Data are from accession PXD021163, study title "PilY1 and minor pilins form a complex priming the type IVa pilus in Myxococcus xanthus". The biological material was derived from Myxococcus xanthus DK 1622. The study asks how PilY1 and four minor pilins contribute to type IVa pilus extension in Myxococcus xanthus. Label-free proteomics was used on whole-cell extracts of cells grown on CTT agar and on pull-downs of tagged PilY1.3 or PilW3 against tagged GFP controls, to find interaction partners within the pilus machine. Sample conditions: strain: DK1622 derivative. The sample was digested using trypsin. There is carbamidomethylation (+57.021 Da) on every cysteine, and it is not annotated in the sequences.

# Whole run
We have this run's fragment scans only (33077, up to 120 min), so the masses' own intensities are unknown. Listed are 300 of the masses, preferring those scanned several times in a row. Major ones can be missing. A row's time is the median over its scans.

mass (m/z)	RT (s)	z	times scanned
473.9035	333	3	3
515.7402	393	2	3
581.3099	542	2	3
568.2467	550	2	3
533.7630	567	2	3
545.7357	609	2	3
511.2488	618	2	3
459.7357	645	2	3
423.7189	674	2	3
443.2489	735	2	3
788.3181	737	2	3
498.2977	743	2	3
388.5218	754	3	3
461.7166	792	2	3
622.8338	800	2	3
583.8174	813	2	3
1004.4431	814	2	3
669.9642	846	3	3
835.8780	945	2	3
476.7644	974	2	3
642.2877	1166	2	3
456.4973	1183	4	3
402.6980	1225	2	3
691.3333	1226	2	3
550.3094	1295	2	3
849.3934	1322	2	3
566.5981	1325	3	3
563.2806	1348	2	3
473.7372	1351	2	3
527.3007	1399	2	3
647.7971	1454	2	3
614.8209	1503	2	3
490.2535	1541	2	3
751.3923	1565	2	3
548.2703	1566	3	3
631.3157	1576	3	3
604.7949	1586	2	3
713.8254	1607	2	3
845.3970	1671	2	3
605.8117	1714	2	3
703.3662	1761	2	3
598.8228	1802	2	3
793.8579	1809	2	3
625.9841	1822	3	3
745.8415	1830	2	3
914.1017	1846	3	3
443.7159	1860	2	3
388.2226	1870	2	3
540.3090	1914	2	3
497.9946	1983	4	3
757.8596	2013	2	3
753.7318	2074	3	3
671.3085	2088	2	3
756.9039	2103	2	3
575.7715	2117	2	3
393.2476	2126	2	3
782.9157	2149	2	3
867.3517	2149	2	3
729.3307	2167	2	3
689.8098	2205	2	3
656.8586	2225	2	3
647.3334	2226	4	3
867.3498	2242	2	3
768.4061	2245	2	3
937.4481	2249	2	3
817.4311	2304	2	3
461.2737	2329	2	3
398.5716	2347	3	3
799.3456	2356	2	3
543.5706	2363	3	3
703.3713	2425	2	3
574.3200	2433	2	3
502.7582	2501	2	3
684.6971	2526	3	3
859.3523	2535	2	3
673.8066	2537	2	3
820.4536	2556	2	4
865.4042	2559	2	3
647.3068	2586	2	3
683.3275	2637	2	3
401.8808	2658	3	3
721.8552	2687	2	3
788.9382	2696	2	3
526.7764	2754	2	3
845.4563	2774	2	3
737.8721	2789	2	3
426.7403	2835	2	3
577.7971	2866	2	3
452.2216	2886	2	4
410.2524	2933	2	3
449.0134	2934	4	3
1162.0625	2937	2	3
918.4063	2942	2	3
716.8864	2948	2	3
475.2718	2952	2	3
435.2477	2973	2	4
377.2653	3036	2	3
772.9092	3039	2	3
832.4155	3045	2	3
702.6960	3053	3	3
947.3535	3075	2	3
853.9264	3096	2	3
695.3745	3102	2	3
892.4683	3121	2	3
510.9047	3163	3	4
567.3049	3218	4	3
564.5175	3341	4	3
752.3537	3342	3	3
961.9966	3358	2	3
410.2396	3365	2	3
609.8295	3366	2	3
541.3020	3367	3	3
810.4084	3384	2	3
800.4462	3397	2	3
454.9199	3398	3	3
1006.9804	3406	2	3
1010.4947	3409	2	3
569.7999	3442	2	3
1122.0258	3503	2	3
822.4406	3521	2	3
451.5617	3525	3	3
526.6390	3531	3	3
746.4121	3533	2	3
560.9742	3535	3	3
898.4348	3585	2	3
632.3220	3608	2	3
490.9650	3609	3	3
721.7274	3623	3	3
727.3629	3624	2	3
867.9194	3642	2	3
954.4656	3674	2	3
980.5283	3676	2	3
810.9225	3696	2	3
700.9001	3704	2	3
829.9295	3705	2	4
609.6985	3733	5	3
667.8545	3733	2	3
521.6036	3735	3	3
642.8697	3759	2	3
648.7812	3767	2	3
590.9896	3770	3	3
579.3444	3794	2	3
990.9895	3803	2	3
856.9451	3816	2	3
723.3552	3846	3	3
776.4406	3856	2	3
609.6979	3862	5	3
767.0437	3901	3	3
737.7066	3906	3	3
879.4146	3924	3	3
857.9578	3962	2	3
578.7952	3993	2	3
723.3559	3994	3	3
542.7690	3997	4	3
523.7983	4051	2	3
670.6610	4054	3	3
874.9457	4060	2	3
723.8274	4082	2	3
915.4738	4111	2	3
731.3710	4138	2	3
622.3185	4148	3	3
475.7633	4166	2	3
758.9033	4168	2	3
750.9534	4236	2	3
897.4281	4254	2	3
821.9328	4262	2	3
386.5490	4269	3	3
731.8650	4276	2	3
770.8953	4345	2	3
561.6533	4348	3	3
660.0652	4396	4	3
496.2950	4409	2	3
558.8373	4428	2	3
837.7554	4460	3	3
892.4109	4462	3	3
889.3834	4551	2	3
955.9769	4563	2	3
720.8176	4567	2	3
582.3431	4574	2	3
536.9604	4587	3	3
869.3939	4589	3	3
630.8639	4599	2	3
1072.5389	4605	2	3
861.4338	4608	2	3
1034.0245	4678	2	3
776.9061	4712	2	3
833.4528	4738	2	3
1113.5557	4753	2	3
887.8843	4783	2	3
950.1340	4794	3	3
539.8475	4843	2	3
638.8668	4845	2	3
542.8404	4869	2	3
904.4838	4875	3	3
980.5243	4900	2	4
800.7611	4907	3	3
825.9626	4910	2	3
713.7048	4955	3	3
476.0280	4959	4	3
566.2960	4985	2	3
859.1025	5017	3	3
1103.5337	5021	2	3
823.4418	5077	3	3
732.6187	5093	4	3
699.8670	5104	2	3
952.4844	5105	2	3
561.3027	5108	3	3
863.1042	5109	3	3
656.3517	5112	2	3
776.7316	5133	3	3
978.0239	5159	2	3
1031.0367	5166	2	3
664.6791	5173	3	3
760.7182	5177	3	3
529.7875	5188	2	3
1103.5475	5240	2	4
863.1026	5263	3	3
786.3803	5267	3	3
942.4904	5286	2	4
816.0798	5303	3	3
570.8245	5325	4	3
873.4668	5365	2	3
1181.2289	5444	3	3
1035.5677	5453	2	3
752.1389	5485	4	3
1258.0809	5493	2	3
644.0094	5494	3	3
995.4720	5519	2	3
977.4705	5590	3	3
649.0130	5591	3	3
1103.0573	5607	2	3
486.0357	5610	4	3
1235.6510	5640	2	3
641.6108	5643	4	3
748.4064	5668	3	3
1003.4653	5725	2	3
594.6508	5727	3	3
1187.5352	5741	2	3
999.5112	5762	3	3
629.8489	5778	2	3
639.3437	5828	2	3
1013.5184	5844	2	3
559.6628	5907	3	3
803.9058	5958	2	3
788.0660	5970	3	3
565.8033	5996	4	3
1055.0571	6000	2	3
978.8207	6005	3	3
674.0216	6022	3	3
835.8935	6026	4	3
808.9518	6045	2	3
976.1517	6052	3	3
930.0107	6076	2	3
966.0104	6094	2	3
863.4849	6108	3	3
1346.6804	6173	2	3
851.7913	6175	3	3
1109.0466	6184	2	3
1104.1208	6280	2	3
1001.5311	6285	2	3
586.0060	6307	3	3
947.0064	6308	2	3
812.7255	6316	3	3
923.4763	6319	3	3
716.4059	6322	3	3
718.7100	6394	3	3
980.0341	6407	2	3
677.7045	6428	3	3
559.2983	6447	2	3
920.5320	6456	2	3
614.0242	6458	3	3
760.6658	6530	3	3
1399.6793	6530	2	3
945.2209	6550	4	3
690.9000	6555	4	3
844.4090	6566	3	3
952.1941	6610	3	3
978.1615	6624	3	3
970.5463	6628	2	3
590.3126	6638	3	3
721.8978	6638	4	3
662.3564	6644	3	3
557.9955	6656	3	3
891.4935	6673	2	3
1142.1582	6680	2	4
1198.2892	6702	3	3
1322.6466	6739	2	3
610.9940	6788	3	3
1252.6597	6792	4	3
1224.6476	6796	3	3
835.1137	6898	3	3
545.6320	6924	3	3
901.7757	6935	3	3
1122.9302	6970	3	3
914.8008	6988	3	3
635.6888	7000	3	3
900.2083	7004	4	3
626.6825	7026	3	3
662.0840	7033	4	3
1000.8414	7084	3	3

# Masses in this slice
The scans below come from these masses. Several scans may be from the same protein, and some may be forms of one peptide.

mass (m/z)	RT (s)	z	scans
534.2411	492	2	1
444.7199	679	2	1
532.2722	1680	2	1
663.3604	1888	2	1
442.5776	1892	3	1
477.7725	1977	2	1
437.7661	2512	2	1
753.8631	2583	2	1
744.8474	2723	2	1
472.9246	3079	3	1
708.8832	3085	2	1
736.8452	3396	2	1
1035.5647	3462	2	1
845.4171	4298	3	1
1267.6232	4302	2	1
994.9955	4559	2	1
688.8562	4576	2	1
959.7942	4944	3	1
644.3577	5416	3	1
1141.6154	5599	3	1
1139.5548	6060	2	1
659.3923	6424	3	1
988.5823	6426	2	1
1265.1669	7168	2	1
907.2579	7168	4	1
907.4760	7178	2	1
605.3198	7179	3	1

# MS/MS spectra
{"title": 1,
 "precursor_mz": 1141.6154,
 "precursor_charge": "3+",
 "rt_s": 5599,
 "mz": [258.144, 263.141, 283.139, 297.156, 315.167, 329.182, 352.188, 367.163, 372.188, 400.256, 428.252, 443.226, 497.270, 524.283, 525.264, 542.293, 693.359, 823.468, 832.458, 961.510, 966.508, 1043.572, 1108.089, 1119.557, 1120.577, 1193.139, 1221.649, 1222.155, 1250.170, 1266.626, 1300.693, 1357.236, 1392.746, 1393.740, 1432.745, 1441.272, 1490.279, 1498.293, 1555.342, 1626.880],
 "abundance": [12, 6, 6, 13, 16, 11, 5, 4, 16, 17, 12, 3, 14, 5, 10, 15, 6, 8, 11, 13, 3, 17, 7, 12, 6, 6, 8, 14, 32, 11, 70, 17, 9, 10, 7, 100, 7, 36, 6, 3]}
Peptide call: AVSGINPAITGGGLEPARPATLLFGTEGSEATLVR - very high, 99%
Fragment ions: 258.144 is b3 | 283.139 is NPA internal | 297.156 is b4-H2O | 315.167 is b4 | 329.182 is ITGG internal | 372.188 is SGIN internal | 400.256 is a5 | 428.252 is b5 | 497.270 is PAITGG internal | 524.283 is b6-H2O | 525.264 is b6-NH3 | 542.293 is b6 | 693.359 is b8-NH3 | 823.468 is b9 | 832.458 is y8 | 961.510 is y9 | 1043.572 is y20^2 | 1108.089 is y21^2 | 1119.557 is y11 | 1193.139 is y23^2 | 1221.649 is y24^2 | 1222.155 is y24^2 M+1 | 1250.170 is y25^2 | 1266.626 is y12 | 1300.693 is y26^2 | 1357.236 is y27^2 | 1392.746 is y28^2 | 1432.745 is b30^2 | 1441.272 is y29^2 | 1498.293 is y30^2 | 1626.880 is y33^2

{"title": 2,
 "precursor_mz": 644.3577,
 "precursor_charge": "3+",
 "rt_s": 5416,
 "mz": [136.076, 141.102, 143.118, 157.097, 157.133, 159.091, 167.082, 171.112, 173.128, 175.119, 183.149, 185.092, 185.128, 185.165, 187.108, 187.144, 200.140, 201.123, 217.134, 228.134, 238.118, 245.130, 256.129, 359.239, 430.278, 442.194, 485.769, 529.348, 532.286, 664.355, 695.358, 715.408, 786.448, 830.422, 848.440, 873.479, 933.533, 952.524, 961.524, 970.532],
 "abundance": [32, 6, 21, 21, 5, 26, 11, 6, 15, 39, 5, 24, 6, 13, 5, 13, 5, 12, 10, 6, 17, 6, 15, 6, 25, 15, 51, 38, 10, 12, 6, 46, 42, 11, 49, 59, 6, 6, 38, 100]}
Peptide call: SPHLGLWGLPSAADVALAR - very high, 99%
Fragment ions: 143.118 is LG-CO internal | 157.097 is a2 | 157.133 is AL-CO internal | 159.091 is imm W | 167.082 is b2-H2O | 171.112 is LG internal | 175.119 is y1 | 185.092 is b2 | 185.128 is AL internal | 238.118 is PSA-H2O internal | 256.129 is PSA internal | 359.239 is y3 | 430.278 is y4 | 442.194 is PSAAD internal | 485.769 is y10^2 | 529.348 is y5 | 715.408 is y7 | 786.448 is y8 | 830.422 is b8-H2O | 848.440 is b8 | 873.479 is y9 | 933.533 is a9 | 952.524 is y10-H2O | 961.524 is b9 | 970.532 is y10

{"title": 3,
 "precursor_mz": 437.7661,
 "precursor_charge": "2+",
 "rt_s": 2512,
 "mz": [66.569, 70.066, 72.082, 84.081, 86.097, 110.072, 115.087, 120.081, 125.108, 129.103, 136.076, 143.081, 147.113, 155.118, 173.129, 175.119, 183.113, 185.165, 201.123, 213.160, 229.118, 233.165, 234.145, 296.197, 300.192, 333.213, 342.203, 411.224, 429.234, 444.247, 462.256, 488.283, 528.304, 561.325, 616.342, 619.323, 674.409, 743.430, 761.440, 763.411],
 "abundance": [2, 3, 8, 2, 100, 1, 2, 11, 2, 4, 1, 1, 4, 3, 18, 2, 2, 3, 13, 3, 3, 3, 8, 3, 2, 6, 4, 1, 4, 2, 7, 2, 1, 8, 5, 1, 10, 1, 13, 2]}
Peptide call: LSLVEVSK - very high, 99%
Fragment ions: 72.082 is imm V | 84.081 is imm K-NH3 | 86.097 is imm L/I | 129.103 is y1-H2O | 147.113 is y1 | 173.129 is a2 | 183.113 is b2-H2O | 185.165 is LV-CO internal | 201.123 is b2 | 213.160 is LV internal | 229.118 is VE internal | 234.145 is y2 | 296.197 is b3-H2O | 300.192 is SLV internal | 333.213 is y3 | 342.203 is LVE internal | 429.234 is SLVE internal | 444.247 is y4-H2O | 462.256 is y4 | 561.325 is y5 | 674.409 is y6 | 743.430 is y7-H2O | 761.440 is y7

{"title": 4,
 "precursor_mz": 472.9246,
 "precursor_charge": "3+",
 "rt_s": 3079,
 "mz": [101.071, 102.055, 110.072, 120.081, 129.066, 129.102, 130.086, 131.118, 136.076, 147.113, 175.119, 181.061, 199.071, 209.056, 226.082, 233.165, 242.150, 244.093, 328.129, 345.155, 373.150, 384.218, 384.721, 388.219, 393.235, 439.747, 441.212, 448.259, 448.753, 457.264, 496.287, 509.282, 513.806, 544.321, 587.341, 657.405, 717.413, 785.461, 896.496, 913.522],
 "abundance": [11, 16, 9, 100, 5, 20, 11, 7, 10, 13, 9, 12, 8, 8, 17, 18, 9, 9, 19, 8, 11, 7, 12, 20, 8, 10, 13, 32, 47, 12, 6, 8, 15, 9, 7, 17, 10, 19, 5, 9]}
Peptide call: ENFLQQLRPGSK - very high, 99%
Fragment ions: 101.071 is imm Q | 102.055 is a1 | 120.081 is imm F | 129.102 is y1-H2O | 130.086 is y1-NH3 | 147.113 is y1 | 226.082 is b2-H2O | 242.150 is LQ internal | 244.093 is b2 | 373.150 is b3-H2O | 384.721 is y7-NH3^2 | 388.219 is y4 | 393.235 is y7^2 | 448.259 is y8-H2O^2 | 448.753 is y8-NH3^2 | 457.264 is y8^2 | 513.806 is y9^2 | 544.321 is y5 | 587.341 is y10^2 | 657.405 is y6 | 785.461 is y7 | 896.496 is y8-NH3 | 913.522 is y8

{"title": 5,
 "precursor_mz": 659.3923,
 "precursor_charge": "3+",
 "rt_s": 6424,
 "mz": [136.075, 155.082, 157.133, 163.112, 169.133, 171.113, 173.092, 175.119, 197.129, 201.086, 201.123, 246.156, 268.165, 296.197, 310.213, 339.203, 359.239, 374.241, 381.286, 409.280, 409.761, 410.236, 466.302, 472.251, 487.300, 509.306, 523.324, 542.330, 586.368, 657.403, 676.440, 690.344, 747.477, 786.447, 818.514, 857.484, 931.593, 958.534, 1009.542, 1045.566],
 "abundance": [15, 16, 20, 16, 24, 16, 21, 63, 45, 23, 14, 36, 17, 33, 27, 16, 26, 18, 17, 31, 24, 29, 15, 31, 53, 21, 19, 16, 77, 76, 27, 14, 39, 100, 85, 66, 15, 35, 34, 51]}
Peptide call: VPVIPGIAALSTAEAVQLAR - very high, 98%
Fragment ions: 155.082 is PG internal | 169.133 is a2 | 171.113 is GI internal | 173.092 is TA internal | 175.119 is y1 | 197.129 is b2 | 201.086 is AE internal | 201.123 is LS internal | 246.156 is y2 | 268.165 is IPG internal | 296.197 is b3 | 310.213 is PVI internal | 339.203 is PGIA internal | 359.239 is y3 | 381.286 is a4 | 409.280 is b4 | 410.236 is PGIAA internal | 487.300 is y4 | 523.324 is PGIAAL internal | 586.368 is y5 | 657.403 is y6 | 676.440 is b7 | 747.477 is b8 | 786.447 is y7 | 818.514 is b9 | 857.484 is y8 | 931.593 is b10 | 958.534 is y9 | 1045.566 is y10

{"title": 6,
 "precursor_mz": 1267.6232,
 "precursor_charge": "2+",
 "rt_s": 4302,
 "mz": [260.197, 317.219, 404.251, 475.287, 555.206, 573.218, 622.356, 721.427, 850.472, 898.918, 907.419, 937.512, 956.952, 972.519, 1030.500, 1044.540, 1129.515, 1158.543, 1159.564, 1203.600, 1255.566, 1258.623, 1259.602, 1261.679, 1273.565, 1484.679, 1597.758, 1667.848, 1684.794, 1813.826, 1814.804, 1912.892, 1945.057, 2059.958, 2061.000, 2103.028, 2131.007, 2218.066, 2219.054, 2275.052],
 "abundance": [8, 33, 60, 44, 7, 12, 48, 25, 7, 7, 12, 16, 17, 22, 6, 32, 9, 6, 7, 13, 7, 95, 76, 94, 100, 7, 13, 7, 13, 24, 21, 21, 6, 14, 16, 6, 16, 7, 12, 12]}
Peptide call: ESTEGSPSNLRDPNLSEVFASGIK - low, 50%; ESTEGSPSNLRDPNLSEVFASGLK - low, 50%
I/L variants: identical fragment masses.
Fragment ions under the best match: 260.197 is y2 | 317.219 is y3 | 404.251 is y4 | 475.287 is y5 | 573.218 is b6-H2O | 622.356 is y6 | 721.427 is y7 | 850.472 is y8 | 898.918 is b17-NH3^2 | 907.419 is b17^2 | 937.512 is y9 | 956.952 is b18^2 | 972.519 is y18^2 | 1030.500 is b19^2 | 1044.540 is y20^2 | 1129.515 is b22-NH3^2 | 1158.543 is b11 | 1255.566 is b12-H2O | 1258.623 is precursor-H2O^2 | 1261.679 is y12 | 1273.565 is b12 | 1484.679 is b14 | 1597.758 is b15 | 1684.794 is b16 | 1813.826 is b17 | 1912.892 is b18 | 2059.958 is b19 | 2131.007 is b20 | 2218.066 is b21 | 2219.054 is b21 M+1 | 2275.052 is b22

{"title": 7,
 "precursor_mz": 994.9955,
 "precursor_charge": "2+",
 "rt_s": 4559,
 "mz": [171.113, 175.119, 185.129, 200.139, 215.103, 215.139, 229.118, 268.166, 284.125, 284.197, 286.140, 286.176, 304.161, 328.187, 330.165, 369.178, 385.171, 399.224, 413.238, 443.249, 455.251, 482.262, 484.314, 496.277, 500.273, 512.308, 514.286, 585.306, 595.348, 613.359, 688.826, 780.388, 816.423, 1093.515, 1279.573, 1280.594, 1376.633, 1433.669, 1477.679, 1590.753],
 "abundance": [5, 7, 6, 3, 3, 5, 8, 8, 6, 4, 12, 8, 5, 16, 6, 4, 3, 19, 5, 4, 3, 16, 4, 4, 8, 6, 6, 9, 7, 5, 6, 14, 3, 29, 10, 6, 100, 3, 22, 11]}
Peptide call: LDVALTPGEPTDLSFEER - very high, 99%
Fragment ions: 171.113 is VA internal | 175.119 is y1 | 185.129 is AL internal | 215.103 is DV internal | 215.139 is LT internal | 229.118 is b2 | 268.166 is ALT-H2O internal | 284.125 is PGE internal | 284.197 is VAL internal | 286.140 is DVA internal | 286.176 is ALT internal | 304.161 is y2 | 328.187 is b3 | 330.165 is TDL internal | 385.171 is TPGE internal | 399.224 is b4 | 484.314 is a5 | 512.308 is b5 | 595.348 is b6-H2O | 613.359 is b6 | 688.826 is y12^2 | 780.388 is y6 | 1093.515 is y9 | 1279.573 is y11 | 1376.633 is y12 | 1477.679 is y13 | 1590.753 is y14

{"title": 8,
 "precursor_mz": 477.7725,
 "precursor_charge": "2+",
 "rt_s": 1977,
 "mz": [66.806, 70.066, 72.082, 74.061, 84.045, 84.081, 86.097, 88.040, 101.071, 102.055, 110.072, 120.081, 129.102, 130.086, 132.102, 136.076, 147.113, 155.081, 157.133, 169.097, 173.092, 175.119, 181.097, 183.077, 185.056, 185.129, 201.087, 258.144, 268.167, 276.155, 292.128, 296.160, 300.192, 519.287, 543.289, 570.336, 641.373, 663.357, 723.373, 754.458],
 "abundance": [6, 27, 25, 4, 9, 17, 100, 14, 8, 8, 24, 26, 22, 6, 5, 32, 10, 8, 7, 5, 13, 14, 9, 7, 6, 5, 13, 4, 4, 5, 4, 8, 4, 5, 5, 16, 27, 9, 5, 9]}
Peptide call: EALANRPAL - very high, 99%
Fragment ions: 70.066 is imm P | 84.045 is imm E-H2O | 86.097 is imm L/I | 102.055 is a1 | 132.102 is y1 | 169.097 is PA internal | 173.092 is a2 | 183.077 is b2-H2O | 185.129 is y2-H2O | 201.087 is b2 | 296.160 is b3-H2O | 300.192 is y3 | 570.336 is y5 | 641.373 is y6 | 754.458 is y7

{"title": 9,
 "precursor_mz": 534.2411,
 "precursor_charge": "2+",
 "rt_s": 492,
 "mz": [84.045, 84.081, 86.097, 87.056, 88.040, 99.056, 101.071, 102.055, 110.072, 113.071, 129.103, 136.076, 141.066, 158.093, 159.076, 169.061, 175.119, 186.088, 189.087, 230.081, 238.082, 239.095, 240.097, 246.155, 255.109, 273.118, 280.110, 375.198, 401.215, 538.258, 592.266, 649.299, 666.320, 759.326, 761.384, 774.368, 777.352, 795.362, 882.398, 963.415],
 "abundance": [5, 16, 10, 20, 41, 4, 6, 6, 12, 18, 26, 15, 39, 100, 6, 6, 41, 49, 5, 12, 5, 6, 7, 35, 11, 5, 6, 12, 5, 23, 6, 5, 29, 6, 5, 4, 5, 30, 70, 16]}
Peptide call: NASEQYEAR - very high, 99%
Fragment ions: 84.045 is imm E-H2O | 87.056 is a1 | 101.071 is imm Q | 102.055 is imm E | 136.076 is imm Y | 141.066 is AS-H2O internal | 158.093 is a2 | 159.076 is AS internal | 169.061 is b2-NH3 | 175.119 is y1 | 186.088 is b2 | 246.155 is y2 | 255.109 is b3-H2O | 273.118 is b3 | 375.198 is y3 | 538.258 is y4 | 649.299 is y5-NH3 | 666.320 is y5 | 777.352 is y6-H2O | 795.362 is y6 | 882.398 is y7

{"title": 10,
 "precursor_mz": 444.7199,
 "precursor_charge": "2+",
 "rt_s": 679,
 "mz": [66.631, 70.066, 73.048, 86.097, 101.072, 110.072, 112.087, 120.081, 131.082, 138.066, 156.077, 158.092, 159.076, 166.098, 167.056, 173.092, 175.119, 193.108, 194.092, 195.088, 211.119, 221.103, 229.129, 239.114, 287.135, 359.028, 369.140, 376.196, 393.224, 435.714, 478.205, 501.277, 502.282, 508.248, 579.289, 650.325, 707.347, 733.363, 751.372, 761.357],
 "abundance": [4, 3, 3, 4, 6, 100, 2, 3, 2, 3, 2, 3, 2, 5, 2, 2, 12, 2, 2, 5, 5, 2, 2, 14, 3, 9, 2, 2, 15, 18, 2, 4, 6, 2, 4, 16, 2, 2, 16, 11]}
Peptide call: HTAADFAR - very high, 99%
Fragment ions: 110.072 is imm H | 112.087 is imm R-NH3 | 120.081 is imm F | 158.092 is y1-NH3 | 173.092 is TA internal | 175.119 is y1 | 211.119 is a2 | 221.103 is b2-H2O | 229.129 is y2-NH3 | 239.114 is b2 | 393.224 is y3 | 435.714 is precursor-H2O^2 | 478.205 is b5-H2O | 508.248 is y4 | 579.289 is y5 | 650.325 is y6 | 733.363 is y7-H2O | 751.372 is y7

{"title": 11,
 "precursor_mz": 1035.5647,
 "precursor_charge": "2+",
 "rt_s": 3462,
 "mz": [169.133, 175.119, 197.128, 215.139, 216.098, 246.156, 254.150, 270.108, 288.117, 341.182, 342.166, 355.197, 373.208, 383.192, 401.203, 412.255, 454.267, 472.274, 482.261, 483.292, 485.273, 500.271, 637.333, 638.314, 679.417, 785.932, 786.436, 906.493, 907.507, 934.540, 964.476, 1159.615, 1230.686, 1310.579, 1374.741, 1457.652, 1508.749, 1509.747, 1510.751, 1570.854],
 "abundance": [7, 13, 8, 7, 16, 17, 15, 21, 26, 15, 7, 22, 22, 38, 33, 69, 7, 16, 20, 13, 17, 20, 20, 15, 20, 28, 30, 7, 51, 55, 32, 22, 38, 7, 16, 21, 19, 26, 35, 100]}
Peptide call: EGTLVPVGSPAQPASPVAPPAK - high, 90%
Fragment ions: 169.133 is VP-CO internal | 197.128 is VP internal | 215.139 is TL internal | 254.150 is PVG internal | 270.108 is b3-H2O | 288.117 is b3 | 341.182 is PVGS internal | 355.197 is ASPV internal | 373.208 is a4 | 383.192 is b4-H2O | 401.203 is b4 | 412.255 is y4 | 472.274 is a5 | 482.261 is b5-H2O | 483.292 is y5 | 500.271 is b5 | 679.417 is y7 | 785.932 is y17^2 | 786.436 is y17^2 M+1 | 934.540 is y10 | 1230.686 is y13 | 1374.741 is y15 | 1570.854 is y17

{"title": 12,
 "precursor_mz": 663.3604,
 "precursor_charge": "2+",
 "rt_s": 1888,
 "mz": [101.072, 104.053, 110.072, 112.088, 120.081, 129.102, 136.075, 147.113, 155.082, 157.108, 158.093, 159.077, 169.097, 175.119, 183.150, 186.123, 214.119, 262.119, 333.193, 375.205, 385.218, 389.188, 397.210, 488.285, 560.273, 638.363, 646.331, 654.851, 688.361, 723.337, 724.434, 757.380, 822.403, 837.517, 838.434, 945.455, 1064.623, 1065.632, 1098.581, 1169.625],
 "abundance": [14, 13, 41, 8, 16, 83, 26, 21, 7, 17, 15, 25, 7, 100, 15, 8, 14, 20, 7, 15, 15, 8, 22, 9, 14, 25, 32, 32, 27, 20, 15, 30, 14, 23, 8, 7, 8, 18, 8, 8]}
Peptide call: RAPVVDAELAER - very high, 99%
Fragment ions: 112.088 is imm R-NH3 | 157.108 is y1-H2O | 158.093 is y1-NH3 | 175.119 is y1 | 375.205 is y3 | 488.285 is y4 | 638.363 is b6 | 654.851 is precursor-NH3^2 | 688.361 is y6 | 838.434 is b8 | 1098.581 is y10 | 1169.625 is y11

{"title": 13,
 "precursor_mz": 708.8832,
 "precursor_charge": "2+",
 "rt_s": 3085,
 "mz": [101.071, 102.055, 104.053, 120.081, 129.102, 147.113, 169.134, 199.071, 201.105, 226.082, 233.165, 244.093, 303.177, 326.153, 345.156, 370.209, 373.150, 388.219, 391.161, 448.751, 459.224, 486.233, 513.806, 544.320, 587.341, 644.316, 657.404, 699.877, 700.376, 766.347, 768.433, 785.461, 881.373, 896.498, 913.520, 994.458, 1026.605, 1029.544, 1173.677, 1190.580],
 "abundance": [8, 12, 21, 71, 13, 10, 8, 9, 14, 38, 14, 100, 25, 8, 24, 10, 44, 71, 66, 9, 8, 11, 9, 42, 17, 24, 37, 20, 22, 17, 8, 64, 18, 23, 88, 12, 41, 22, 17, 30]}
Same neutral mass as scan 4, in a different charge state and at about the same time. Shared peaks include scan 4's y1, y4, y5, y6, y7, y8, y9^2 and y10^2.
Peptide call: ENFLQQLRPGSK - very high, 99%
Fragment ions: 101.071 is imm Q | 102.055 is a1 | 120.081 is imm F | 129.102 is y1-H2O | 147.113 is y1 | 226.082 is b2-H2O | 244.093 is b2 | 370.209 is y4-H2O | 373.150 is b3-H2O | 388.219 is y4 | 391.161 is b3 | 448.751 is y8-NH3^2 | 486.233 is b4-H2O | 513.806 is y9^2 | 544.320 is y5 | 587.341 is y10^2 | 657.404 is y6 | 699.877 is precursor-H2O^2 | 700.376 is precursor-NH3^2 | 768.433 is y7-NH3 | 785.461 is y7 | 896.498 is y8-NH3 | 913.520 is y8 | 1026.605 is y9 | 1029.544 is b8 | 1173.677 is y10
Likely co-fragmented peptide: MPPVIDGFSGDQR (2+), giving 303.177 is y2 | 326.153 is b3 | 766.347 is y7 | 881.373 is y8 | 994.458 is y9 | 1190.580 is y11

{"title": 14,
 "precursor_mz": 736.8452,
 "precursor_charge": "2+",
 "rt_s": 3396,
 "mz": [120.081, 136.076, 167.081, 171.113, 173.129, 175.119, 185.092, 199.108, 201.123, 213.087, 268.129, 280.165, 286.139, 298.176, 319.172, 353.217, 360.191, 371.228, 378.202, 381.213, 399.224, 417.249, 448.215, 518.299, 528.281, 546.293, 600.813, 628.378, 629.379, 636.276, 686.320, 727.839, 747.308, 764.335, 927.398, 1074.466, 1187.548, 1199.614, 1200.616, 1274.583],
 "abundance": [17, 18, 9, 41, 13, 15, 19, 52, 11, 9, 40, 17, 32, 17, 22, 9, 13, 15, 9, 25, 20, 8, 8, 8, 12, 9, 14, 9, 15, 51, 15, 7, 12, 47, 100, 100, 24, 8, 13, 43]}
Peptide call: TPSLFYQGMEGSR - very high, 99%
Fragment ions: 120.081 is imm F | 136.076 is imm Y | 167.081 is PS-H2O internal | 171.113 is a2 | 173.129 is SL-CO internal | 175.119 is y1 | 185.092 is PS internal | 199.108 is b2 | 201.123 is SL internal | 268.129 is b3-H2O | 280.165 is PSL-H2O internal | 286.139 is b3 | 298.176 is PSL internal | 319.172 is y3 | 371.228 is a4 | 381.213 is b4-H2O | 399.224 is b4 | 448.215 is y4 | 518.299 is a5 | 528.281 is b5-H2O | 546.293 is b5 | 636.276 is y6 | 686.320 is y12^2 | 727.839 is precursor-H2O^2 | 747.308 is y7-NH3 | 764.335 is y7 | 927.398 is y8 | 1074.466 is y9 | 1187.548 is y10 | 1274.583 is y11

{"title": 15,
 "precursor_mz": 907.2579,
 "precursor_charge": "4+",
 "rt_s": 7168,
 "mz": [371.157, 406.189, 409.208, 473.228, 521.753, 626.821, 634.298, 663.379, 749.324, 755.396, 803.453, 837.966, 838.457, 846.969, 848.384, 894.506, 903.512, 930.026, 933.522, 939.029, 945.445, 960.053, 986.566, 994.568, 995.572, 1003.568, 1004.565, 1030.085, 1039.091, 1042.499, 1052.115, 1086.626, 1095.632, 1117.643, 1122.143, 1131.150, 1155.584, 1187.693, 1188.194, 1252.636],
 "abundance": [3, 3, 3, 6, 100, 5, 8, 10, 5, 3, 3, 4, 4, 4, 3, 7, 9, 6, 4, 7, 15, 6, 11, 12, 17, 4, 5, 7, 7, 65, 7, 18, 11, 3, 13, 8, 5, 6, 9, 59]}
Peptide call: ALPGSETVKLPVLHSLFSLISALPLPPVDVEACR - high, 90%
Fragment ions: 371.157 is PGSE internal | 406.189 is y3 | 409.208 is PPVD internal | 473.228 is y8^2 | 521.753 is y9^2 | 626.821 is y11^2 | 634.298 is y5 | 749.324 is y6 | 755.396 is b8 | 930.026 is b18-H2O^2 | 939.029 is b18^2 | 945.445 is y8 | 986.566 is b19-H2O^2 | 995.572 is b19^2 | 1042.499 is y9 | 1052.115 is b20^2 | 1086.626 is b21-H2O^2 | 1095.632 is b21^2 | 1122.143 is b22-H2O^2 | 1131.150 is b22^2 | 1155.584 is y10 | 1187.693 is b23^2 | 1188.194 is b23^2 M+1 | 1252.636 is y11

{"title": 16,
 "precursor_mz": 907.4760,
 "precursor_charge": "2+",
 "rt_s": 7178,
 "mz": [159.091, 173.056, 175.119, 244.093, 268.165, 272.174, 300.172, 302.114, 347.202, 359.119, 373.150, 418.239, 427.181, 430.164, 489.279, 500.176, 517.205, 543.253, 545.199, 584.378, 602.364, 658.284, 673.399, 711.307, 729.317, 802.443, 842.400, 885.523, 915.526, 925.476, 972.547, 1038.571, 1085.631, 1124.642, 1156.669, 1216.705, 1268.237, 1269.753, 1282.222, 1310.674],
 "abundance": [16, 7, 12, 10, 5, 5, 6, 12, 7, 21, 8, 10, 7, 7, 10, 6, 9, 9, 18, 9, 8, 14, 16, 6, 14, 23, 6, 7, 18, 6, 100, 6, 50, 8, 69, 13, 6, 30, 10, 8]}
Peptide call: DGADWLALGIEALAATAR - very high, 99%
Fragment ions: 159.091 is imm W | 173.056 is b2 | 175.119 is y1 | 244.093 is b3 | 272.174 is WL-CO internal | 300.172 is WL internal | 302.114 is DW internal | 347.202 is y3 | 359.119 is b4 | 373.150 is ADW internal | 418.239 is y4 | 489.279 is y5 | 517.205 is a5 | 545.199 is b5 | 602.364 is y6 | 658.284 is b6 | 673.399 is y7 | 711.307 is b7-H2O | 729.317 is b7 | 802.443 is y8 | 842.400 is b8 | 915.526 is y9 | 972.547 is y10 | 1085.631 is y11 | 1156.669 is y12 | 1269.753 is y13

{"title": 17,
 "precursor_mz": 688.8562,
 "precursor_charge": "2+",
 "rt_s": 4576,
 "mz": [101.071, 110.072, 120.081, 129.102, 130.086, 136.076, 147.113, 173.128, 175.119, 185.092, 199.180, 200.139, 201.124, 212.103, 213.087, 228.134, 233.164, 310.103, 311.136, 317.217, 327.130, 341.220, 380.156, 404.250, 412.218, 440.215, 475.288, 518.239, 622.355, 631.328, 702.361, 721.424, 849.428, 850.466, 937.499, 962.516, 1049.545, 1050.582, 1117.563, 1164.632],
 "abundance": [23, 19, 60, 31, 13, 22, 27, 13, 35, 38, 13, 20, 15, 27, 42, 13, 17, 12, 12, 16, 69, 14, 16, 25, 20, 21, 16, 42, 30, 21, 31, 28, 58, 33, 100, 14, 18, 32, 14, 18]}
Peptide call: DPNLSEVFASGIK - low, 50%; DPNLSEVFASGLK - low, 50%
I/L variants: identical fragment masses.
Fragment ions under the best match: 120.081 is imm F | 129.102 is y1-H2O | 130.086 is y1-NH3 | 147.113 is y1 | 173.128 is LS-CO internal | 185.092 is a2 | 200.139 is NL-CO internal | 201.124 is LS internal | 212.103 is PN internal | 213.087 is b2 | 228.134 is NL internal | 310.103 is b3-NH3 | 317.217 is y3 | 327.130 is b3 | 404.250 is y4 | 412.218 is a4 | 440.215 is b4 | 475.288 is y5 | 622.355 is y6 | 721.424 is y7 | 850.466 is y8 | 937.499 is y9 | 1050.582 is y10 | 1164.632 is y11

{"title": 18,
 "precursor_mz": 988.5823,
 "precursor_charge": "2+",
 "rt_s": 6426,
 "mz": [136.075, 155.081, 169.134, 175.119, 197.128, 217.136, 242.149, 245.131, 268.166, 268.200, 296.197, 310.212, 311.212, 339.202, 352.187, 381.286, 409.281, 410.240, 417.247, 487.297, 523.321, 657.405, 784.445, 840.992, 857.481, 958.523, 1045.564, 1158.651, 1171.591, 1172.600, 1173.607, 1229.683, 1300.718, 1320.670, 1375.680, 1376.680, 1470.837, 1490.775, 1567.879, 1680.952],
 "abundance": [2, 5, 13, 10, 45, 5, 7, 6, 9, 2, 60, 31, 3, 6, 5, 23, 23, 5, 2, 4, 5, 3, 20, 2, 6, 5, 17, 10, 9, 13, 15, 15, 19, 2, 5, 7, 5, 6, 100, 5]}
The same neutral mass as scan 5, in a different charge state and at about the same time. Shared peaks include that scan's b3, b4, y1, y4, y6, y8, y9 and y10.
Peptide call: VPVIPGIAALSTAEAVQLAR - very high, 99%
Fragment ions: 155.081 is PG internal | 169.134 is a2 | 175.119 is y1 | 197.128 is b2 | 242.149 is QL internal | 268.166 is IPG internal | 268.200 is a3 | 296.197 is b3 | 310.212 is PVI internal | 339.202 is PGIA internal | 381.286 is a4 | 409.281 is b4 | 410.240 is PGIAA internal | 487.297 is y4 | 523.321 is PGIAAL internal | 657.405 is y6 | 784.445 is y16^2 | 840.992 is y17^2 | 857.481 is y8 | 958.523 is y9 | 1045.564 is y10 | 1158.651 is y11 | 1229.683 is y12 | 1300.718 is y13 | 1470.837 is y15 | 1567.879 is y16 | 1680.952 is y17

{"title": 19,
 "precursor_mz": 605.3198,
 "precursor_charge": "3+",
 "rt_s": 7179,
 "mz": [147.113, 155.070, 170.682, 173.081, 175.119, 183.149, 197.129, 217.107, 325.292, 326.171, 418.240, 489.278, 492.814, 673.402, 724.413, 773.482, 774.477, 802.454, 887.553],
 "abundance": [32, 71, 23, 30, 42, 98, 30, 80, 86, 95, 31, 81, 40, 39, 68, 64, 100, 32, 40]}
Same neutral mass as scan 16, at another charge and at about the same time. Shared peaks include scan 16's y1, y4, y5, y7 and y8.
Peptide call: DGADWLALGIEALAATAR - high, 90%
Fragment ions: 175.119 is y1 | 418.240 is y4 | 489.278 is y5 | 673.402 is y7 | 802.454 is y8

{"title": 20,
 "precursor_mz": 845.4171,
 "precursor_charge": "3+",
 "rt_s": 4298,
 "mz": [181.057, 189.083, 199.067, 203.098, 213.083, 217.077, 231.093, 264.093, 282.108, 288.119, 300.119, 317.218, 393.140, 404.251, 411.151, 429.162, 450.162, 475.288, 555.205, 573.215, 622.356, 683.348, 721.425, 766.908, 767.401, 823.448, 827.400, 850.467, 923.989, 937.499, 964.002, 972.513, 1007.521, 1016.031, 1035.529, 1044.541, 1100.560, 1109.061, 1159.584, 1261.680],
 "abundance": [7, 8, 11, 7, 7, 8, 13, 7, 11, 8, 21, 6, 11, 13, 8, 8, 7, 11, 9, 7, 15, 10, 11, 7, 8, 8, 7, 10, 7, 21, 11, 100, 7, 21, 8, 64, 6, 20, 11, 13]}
Peptide call: ESTEGSPSNLRDPNLSEVFASGIK - low, 50%; ESTEGSPSNLRDPNLSEVFASGLK - low, 50%
I/L variants: identical fragment masses.
Fragment ions under the best match: 288.119 is TEG internal | 300.119 is b3-H2O | 317.218 is y3 | 404.251 is y4 | 429.162 is b4-H2O | 475.288 is y5 | 573.215 is b6-H2O | 622.356 is y6 | 683.348 is PSNLRD internal | 721.425 is y7 | 766.908 is y14^2 | 823.448 is y15^2 | 850.467 is y8 | 923.989 is y17^2 | 937.499 is y9 | 964.002 is y18-NH3^2 | 972.513 is y18^2 | 1007.521 is y19-NH3^2 | 1016.031 is y19^2 | 1035.529 is y20-H2O^2 | 1044.541 is y20^2 | 1109.061 is y21^2 | 1159.584 is y22^2 | 1261.680 is y12

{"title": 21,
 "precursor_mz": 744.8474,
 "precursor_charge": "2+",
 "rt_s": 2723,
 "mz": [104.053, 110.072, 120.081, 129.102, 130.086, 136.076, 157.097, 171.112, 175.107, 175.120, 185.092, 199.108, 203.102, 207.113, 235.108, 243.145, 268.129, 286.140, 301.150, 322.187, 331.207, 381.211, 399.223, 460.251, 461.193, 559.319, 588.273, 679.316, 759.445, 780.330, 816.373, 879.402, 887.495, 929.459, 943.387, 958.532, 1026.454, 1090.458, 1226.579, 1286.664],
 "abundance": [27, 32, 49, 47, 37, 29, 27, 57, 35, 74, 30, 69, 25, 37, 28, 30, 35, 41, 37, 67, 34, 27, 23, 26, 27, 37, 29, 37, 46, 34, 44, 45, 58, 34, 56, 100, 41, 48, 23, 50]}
Against scan 14, this peptide measures about 16.00 Da heavier. Shared peaks include that scan's b2, b3, b4 and y1. Moved by the same mass: that scan's y7 to 780.330, y8 to 943.387, y9 to 1090.458.
Peptide call: TPSLFYQGM[Oxidation]EGSR - high, 90%
Fragment ions: 104.053 is imm M | 120.081 is imm F | 136.076 is imm Y | 171.112 is a2 | 175.120 is y1 | 199.108 is b2 | 268.129 is b3-H2O | 286.140 is b3 | 381.211 is b4-H2O | 399.223 is b4 | 588.273 is y6-CH4SO | 780.330 is y7 | 943.387 is y8 | 1090.458 is y9 | 1226.579 is y11-CH4SO

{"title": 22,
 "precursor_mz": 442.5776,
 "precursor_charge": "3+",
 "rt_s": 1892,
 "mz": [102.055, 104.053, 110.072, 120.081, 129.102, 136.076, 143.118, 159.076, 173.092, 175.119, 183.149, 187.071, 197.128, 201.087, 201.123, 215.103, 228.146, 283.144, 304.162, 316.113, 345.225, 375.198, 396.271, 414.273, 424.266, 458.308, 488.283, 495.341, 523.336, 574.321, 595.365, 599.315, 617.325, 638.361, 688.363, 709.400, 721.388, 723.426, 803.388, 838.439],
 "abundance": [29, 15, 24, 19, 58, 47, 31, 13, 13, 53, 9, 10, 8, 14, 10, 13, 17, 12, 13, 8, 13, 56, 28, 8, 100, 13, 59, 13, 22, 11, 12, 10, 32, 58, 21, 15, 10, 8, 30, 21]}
The same neutral mass as scan 12, at another charge and at about the same time. Recurring here: that scan's b6, b8, y1, y3, y4 and y6.
Peptide call: RAPVVDAELAER - very high, 99%
Fragment ions: 102.055 is imm E | 159.076 is DA-CO internal | 173.092 is AE-CO internal | 175.119 is y1 | 187.071 is DA internal | 197.128 is PV internal | 201.087 is AE internal | 215.103 is VD internal | 228.146 is b2 | 304.162 is y2 | 316.113 is DAE internal | 375.198 is y3 | 396.271 is a4 | 424.266 is b4 | 488.283 is y4 | 495.341 is a5 | 523.336 is b5 | 599.315 is y5-H2O | 617.325 is y5 | 638.361 is b6 | 688.363 is y6 | 709.400 is b7 | 803.388 is y7 | 838.439 is b8

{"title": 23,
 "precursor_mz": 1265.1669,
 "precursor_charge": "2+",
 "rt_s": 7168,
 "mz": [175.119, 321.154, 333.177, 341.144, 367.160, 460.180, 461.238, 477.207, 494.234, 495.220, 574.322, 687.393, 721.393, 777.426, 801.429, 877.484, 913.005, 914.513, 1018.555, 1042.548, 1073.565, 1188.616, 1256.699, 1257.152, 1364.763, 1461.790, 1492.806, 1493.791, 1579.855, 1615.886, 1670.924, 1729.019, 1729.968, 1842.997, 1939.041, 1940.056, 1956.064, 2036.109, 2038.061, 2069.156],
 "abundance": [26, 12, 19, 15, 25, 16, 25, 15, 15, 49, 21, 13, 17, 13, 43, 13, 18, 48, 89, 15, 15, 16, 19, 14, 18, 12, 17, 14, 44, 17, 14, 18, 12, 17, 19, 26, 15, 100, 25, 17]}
Peptide call: PGPNQPPYVSGAGFLNLVNLFATR - high, 90%
Fragment ions: 175.119 is y1 | 477.207 is b5-NH3 | 494.234 is b5 | 721.393 is y6 | 1018.555 is y19^2 | 1073.565 is y20-H2O^2 | 1364.763 is y12 | 1492.806 is y14 | 1579.855 is y15 | 1939.041 is y18 | 1940.056 is y18 M+1 | 2036.109 is y19

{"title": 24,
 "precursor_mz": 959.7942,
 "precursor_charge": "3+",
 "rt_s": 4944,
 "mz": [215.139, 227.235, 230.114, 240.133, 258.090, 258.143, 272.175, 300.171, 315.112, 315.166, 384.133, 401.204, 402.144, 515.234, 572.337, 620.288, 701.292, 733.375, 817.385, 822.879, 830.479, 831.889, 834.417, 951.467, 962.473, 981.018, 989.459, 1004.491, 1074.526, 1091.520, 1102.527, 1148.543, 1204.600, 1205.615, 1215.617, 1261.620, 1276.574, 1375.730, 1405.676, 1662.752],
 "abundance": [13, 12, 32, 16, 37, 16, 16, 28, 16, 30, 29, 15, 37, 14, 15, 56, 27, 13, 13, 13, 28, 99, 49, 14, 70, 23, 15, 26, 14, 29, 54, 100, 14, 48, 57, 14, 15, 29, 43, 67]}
Peptide call: WLVSQGCTGIIPCGSLGEGATLSQEEK - high, 90%
Fragment ions: 215.139 is TL internal | 230.114 is GAT internal | 258.090 is PC internal | 258.143 is y2-H2O | 272.175 is a2 | 300.171 is b2 | 315.112 is PCG internal | 315.166 is VSQ internal | 402.144 is PCGS internal | 620.288 is y5 | 733.375 is y6 | 817.385 is y7-NH3 | 822.879 is y16-H2O^2 | 831.889 is y16^2 | 834.417 is y7 | 962.473 is y9 | 989.459 is b9 | 1091.520 is y10 | 1102.527 is b10 | 1148.543 is y11 | 1215.617 is b11 | 1261.620 is y12 | 1405.676 is y14 | 1662.752 is y16

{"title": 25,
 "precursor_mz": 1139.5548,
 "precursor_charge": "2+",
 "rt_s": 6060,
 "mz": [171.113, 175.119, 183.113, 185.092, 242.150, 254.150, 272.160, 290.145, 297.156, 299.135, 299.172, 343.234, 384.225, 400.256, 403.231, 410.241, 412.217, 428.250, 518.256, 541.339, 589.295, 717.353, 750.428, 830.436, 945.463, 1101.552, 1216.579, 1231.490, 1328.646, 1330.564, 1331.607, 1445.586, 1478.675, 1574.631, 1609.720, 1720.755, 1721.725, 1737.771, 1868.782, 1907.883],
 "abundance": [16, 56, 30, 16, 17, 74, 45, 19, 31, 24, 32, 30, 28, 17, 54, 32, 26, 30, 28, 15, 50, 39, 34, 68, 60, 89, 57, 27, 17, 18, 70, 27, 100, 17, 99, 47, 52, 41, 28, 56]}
Peptide call: LSAVGLQMFDDGVDLQADLDR - very high, 99%
Fragment ions: 171.113 is AV internal | 175.119 is y1 | 183.113 is b2-H2O | 242.150 is LQ internal | 254.150 is b3-H2O | 272.160 is b3 | 290.145 is y2 | 299.172 is GLQ internal | 400.256 is a5 | 403.231 is y3 | 410.241 is b5-H2O | 428.250 is b5 | 518.256 is y4 | 541.339 is b6 | 589.295 is y5 | 717.353 is y6 | 830.436 is y7 | 945.463 is y8 | 1101.552 is y10 | 1216.579 is y11 | 1331.607 is y12 | 1478.675 is y13 | 1609.720 is y14 | 1720.755 is y15-NH3 | 1737.771 is y15 | 1907.883 is y17
Likely co-fragmented peptide: SPNIFFEDVMAQDDDFFDK (2+), giving 185.092 is b2 | 299.135 is b3 | 412.217 is b4 | 1231.490 is y10 | 1330.564 is y11 | 1445.586 is y12 | 1574.631 is y13

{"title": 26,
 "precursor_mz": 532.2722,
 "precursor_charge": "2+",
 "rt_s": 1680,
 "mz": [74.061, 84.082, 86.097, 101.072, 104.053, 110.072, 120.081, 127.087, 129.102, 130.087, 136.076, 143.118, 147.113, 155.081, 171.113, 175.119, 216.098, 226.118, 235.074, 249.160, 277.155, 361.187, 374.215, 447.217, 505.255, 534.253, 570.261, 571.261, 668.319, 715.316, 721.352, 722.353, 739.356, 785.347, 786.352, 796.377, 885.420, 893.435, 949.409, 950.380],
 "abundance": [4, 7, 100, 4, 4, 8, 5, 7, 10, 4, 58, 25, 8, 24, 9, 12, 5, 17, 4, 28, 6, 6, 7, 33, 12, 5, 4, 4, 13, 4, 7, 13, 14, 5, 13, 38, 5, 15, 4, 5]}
Peptide call: AVPGAYMAQR - very high, 99%
Fragment ions: 101.072 is imm Q | 104.053 is imm M | 127.087 is PG-CO internal | 136.076 is imm Y | 143.118 is a2 | 155.081 is PG internal | 171.113 is b2 | 175.119 is y1 | 226.118 is PGA internal | 374.215 is y3 | 447.217 is y8^2 | 505.255 is y4 | 668.319 is y5 | 739.356 is y6 | 796.377 is y7 | 893.435 is y8

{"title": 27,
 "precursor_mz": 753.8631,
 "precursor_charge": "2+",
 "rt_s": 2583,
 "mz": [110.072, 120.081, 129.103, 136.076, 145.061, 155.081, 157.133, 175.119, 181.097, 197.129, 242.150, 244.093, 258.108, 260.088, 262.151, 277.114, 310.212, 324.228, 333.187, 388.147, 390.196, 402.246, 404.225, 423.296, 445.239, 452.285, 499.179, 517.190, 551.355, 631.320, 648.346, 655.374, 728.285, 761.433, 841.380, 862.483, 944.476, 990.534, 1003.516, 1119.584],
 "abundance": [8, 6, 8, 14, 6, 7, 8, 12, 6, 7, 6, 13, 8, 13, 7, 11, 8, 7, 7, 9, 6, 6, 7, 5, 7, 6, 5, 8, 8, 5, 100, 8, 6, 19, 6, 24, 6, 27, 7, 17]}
Peptide call: SGDQEQTIPFAASR - very high, 99%
Fragment ions: 120.081 is imm F | 145.061 is b2 | 175.119 is y1 | 244.093 is DQ internal | 258.108 is QE internal | 260.088 is b3 | 262.151 is y2 | 333.187 is y3 | 388.147 is b4 | 404.225 is y4 | 499.179 is b5-H2O | 517.190 is b5 | 631.320 is y6-NH3 | 648.346 is y6 | 728.285 is b7-H2O | 761.433 is y7 | 862.483 is y8 | 990.534 is y9 | 1119.584 is y10

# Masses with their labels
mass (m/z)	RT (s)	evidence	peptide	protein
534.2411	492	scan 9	NASEQYEAR	purL
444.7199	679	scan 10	HTAADFAR	Uncharacterized protein (Q1D4F9)
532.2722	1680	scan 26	AVPGAYMAQR	Uncharacterized protein (Q1D4F9)
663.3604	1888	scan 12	RAPVVDAELAER	Uncharacterized protein (Q1D4F9)
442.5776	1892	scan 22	RAPVVDAELAER	Uncharacterized protein (Q1D4F9)
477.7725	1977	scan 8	EALANRPAL	Dihydrodipicolinate synthase family protein (Q1CZ39)
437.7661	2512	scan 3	LSLVEVSK	purL
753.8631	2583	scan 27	SGDQEQTIPFAASR	Water stress and hypersensitive response domain-containing protein (Q1DCQ4)
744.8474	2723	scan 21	TPSLFYQGM[Oxidation]EGSR	purL
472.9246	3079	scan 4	ENFLQQLRPGSK	Uncharacterized protein (Q1D4F9)
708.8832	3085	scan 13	ENFLQQLRPGSK	Uncharacterized protein (Q1D4F9)
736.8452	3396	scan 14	TPSLFYQGMEGSR	purL
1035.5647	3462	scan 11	EGTLVPVGSPAQPASPVAPPAK	pkn1
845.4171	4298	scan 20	ESTEGSPSNLRDPNLSEVFASGIK (I or L uncertain)	Uncharacterized protein (Q1D4F9)
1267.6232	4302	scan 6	ESTEGSPSNLRDPNLSEVFASGIK (I or L uncertain)	Uncharacterized protein (Q1D4F9)
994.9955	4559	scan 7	LDVALTPGEPTDLSFEER	Water stress and hypersensitive response domain-containing protein (Q1DCQ4)
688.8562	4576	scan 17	DPNLSEVFASGIK (I or L uncertain)	Uncharacterized protein (Q1D4F9)
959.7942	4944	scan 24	WLVSQGCTGIIPCGSLGEGATLSQEEK	Dihydrodipicolinate synthase family protein (Q1CZ39)
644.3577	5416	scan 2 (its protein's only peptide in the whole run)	SPHLGLWGLPSAADVALAR	Ferrichrome ABC transporter, ATP-binding protein (Q1CY32) (rests on one peptide)
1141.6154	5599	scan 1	AVSGINPAITGGGLEPARPATLLFGTEGSEATLVR	pkn1
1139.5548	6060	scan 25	LSAVGLQMFDDGVDLQADLDR	Uncharacterized protein (Q1D4F9)
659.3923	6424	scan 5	VPVIPGIAALSTAEAVQLAR	Dihydrodipicolinate synthase family protein (Q1CZ39)
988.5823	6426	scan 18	VPVIPGIAALSTAEAVQLAR	Dihydrodipicolinate synthase family protein (Q1CZ39)
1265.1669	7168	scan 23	PGPNQPPYVSGAGFLNLVNLFATR	-
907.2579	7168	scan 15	ALPGSETVKLPVLHSLFSLISALPLPPVDVEACR	Uncharacterized protein (Q1D4F9)
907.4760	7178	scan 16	DGADWLALGIEALAATAR	Uncharacterized protein (Q1D4F9)
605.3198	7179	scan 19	DGADWLALGIEALAATAR	Uncharacterized protein (Q1D4F9)

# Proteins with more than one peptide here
- Scans 1 and 11: 2 peptides of non-specific serine/threonine protein kinase (pkn1, Q1D3L4). These scans cover residues 284-318 and 401-422 of its 552 residues.
- Scans 3, 9, 14 and 21: 3 peptides of Phosphoribosylformylglycinamidine synthase (purL, Q1D9V4). These scans cover residues 1164-1193 of its 1299 residues.
- Scans 4, 6, 10, 12, 13, 15, 16, 17, 19, 20, 22, 25 and 26: 9 peptides of Uncharacterized protein (MXAN_4289, Q1D4F9). These scans cover residues 164-173, 190-210, 308-341, 396-403, 407-430, 444-467 and 471-488 of its 496 residues.
- Scans 5, 8, 18 and 24: 3 peptides of Dihydrodipicolinate synthase family protein (MXAN_6203, Q1CZ39). These scans cover residues 32-58, 71-90 and 288-296 of its 296 residues.
- Scans 7 and 27: 2 peptides of Water stress and hypersensitive response domain-containing protein (MXAN_1312, Q1DCQ4). These scans cover residues 107-124 and 156-169 of its 298 residues.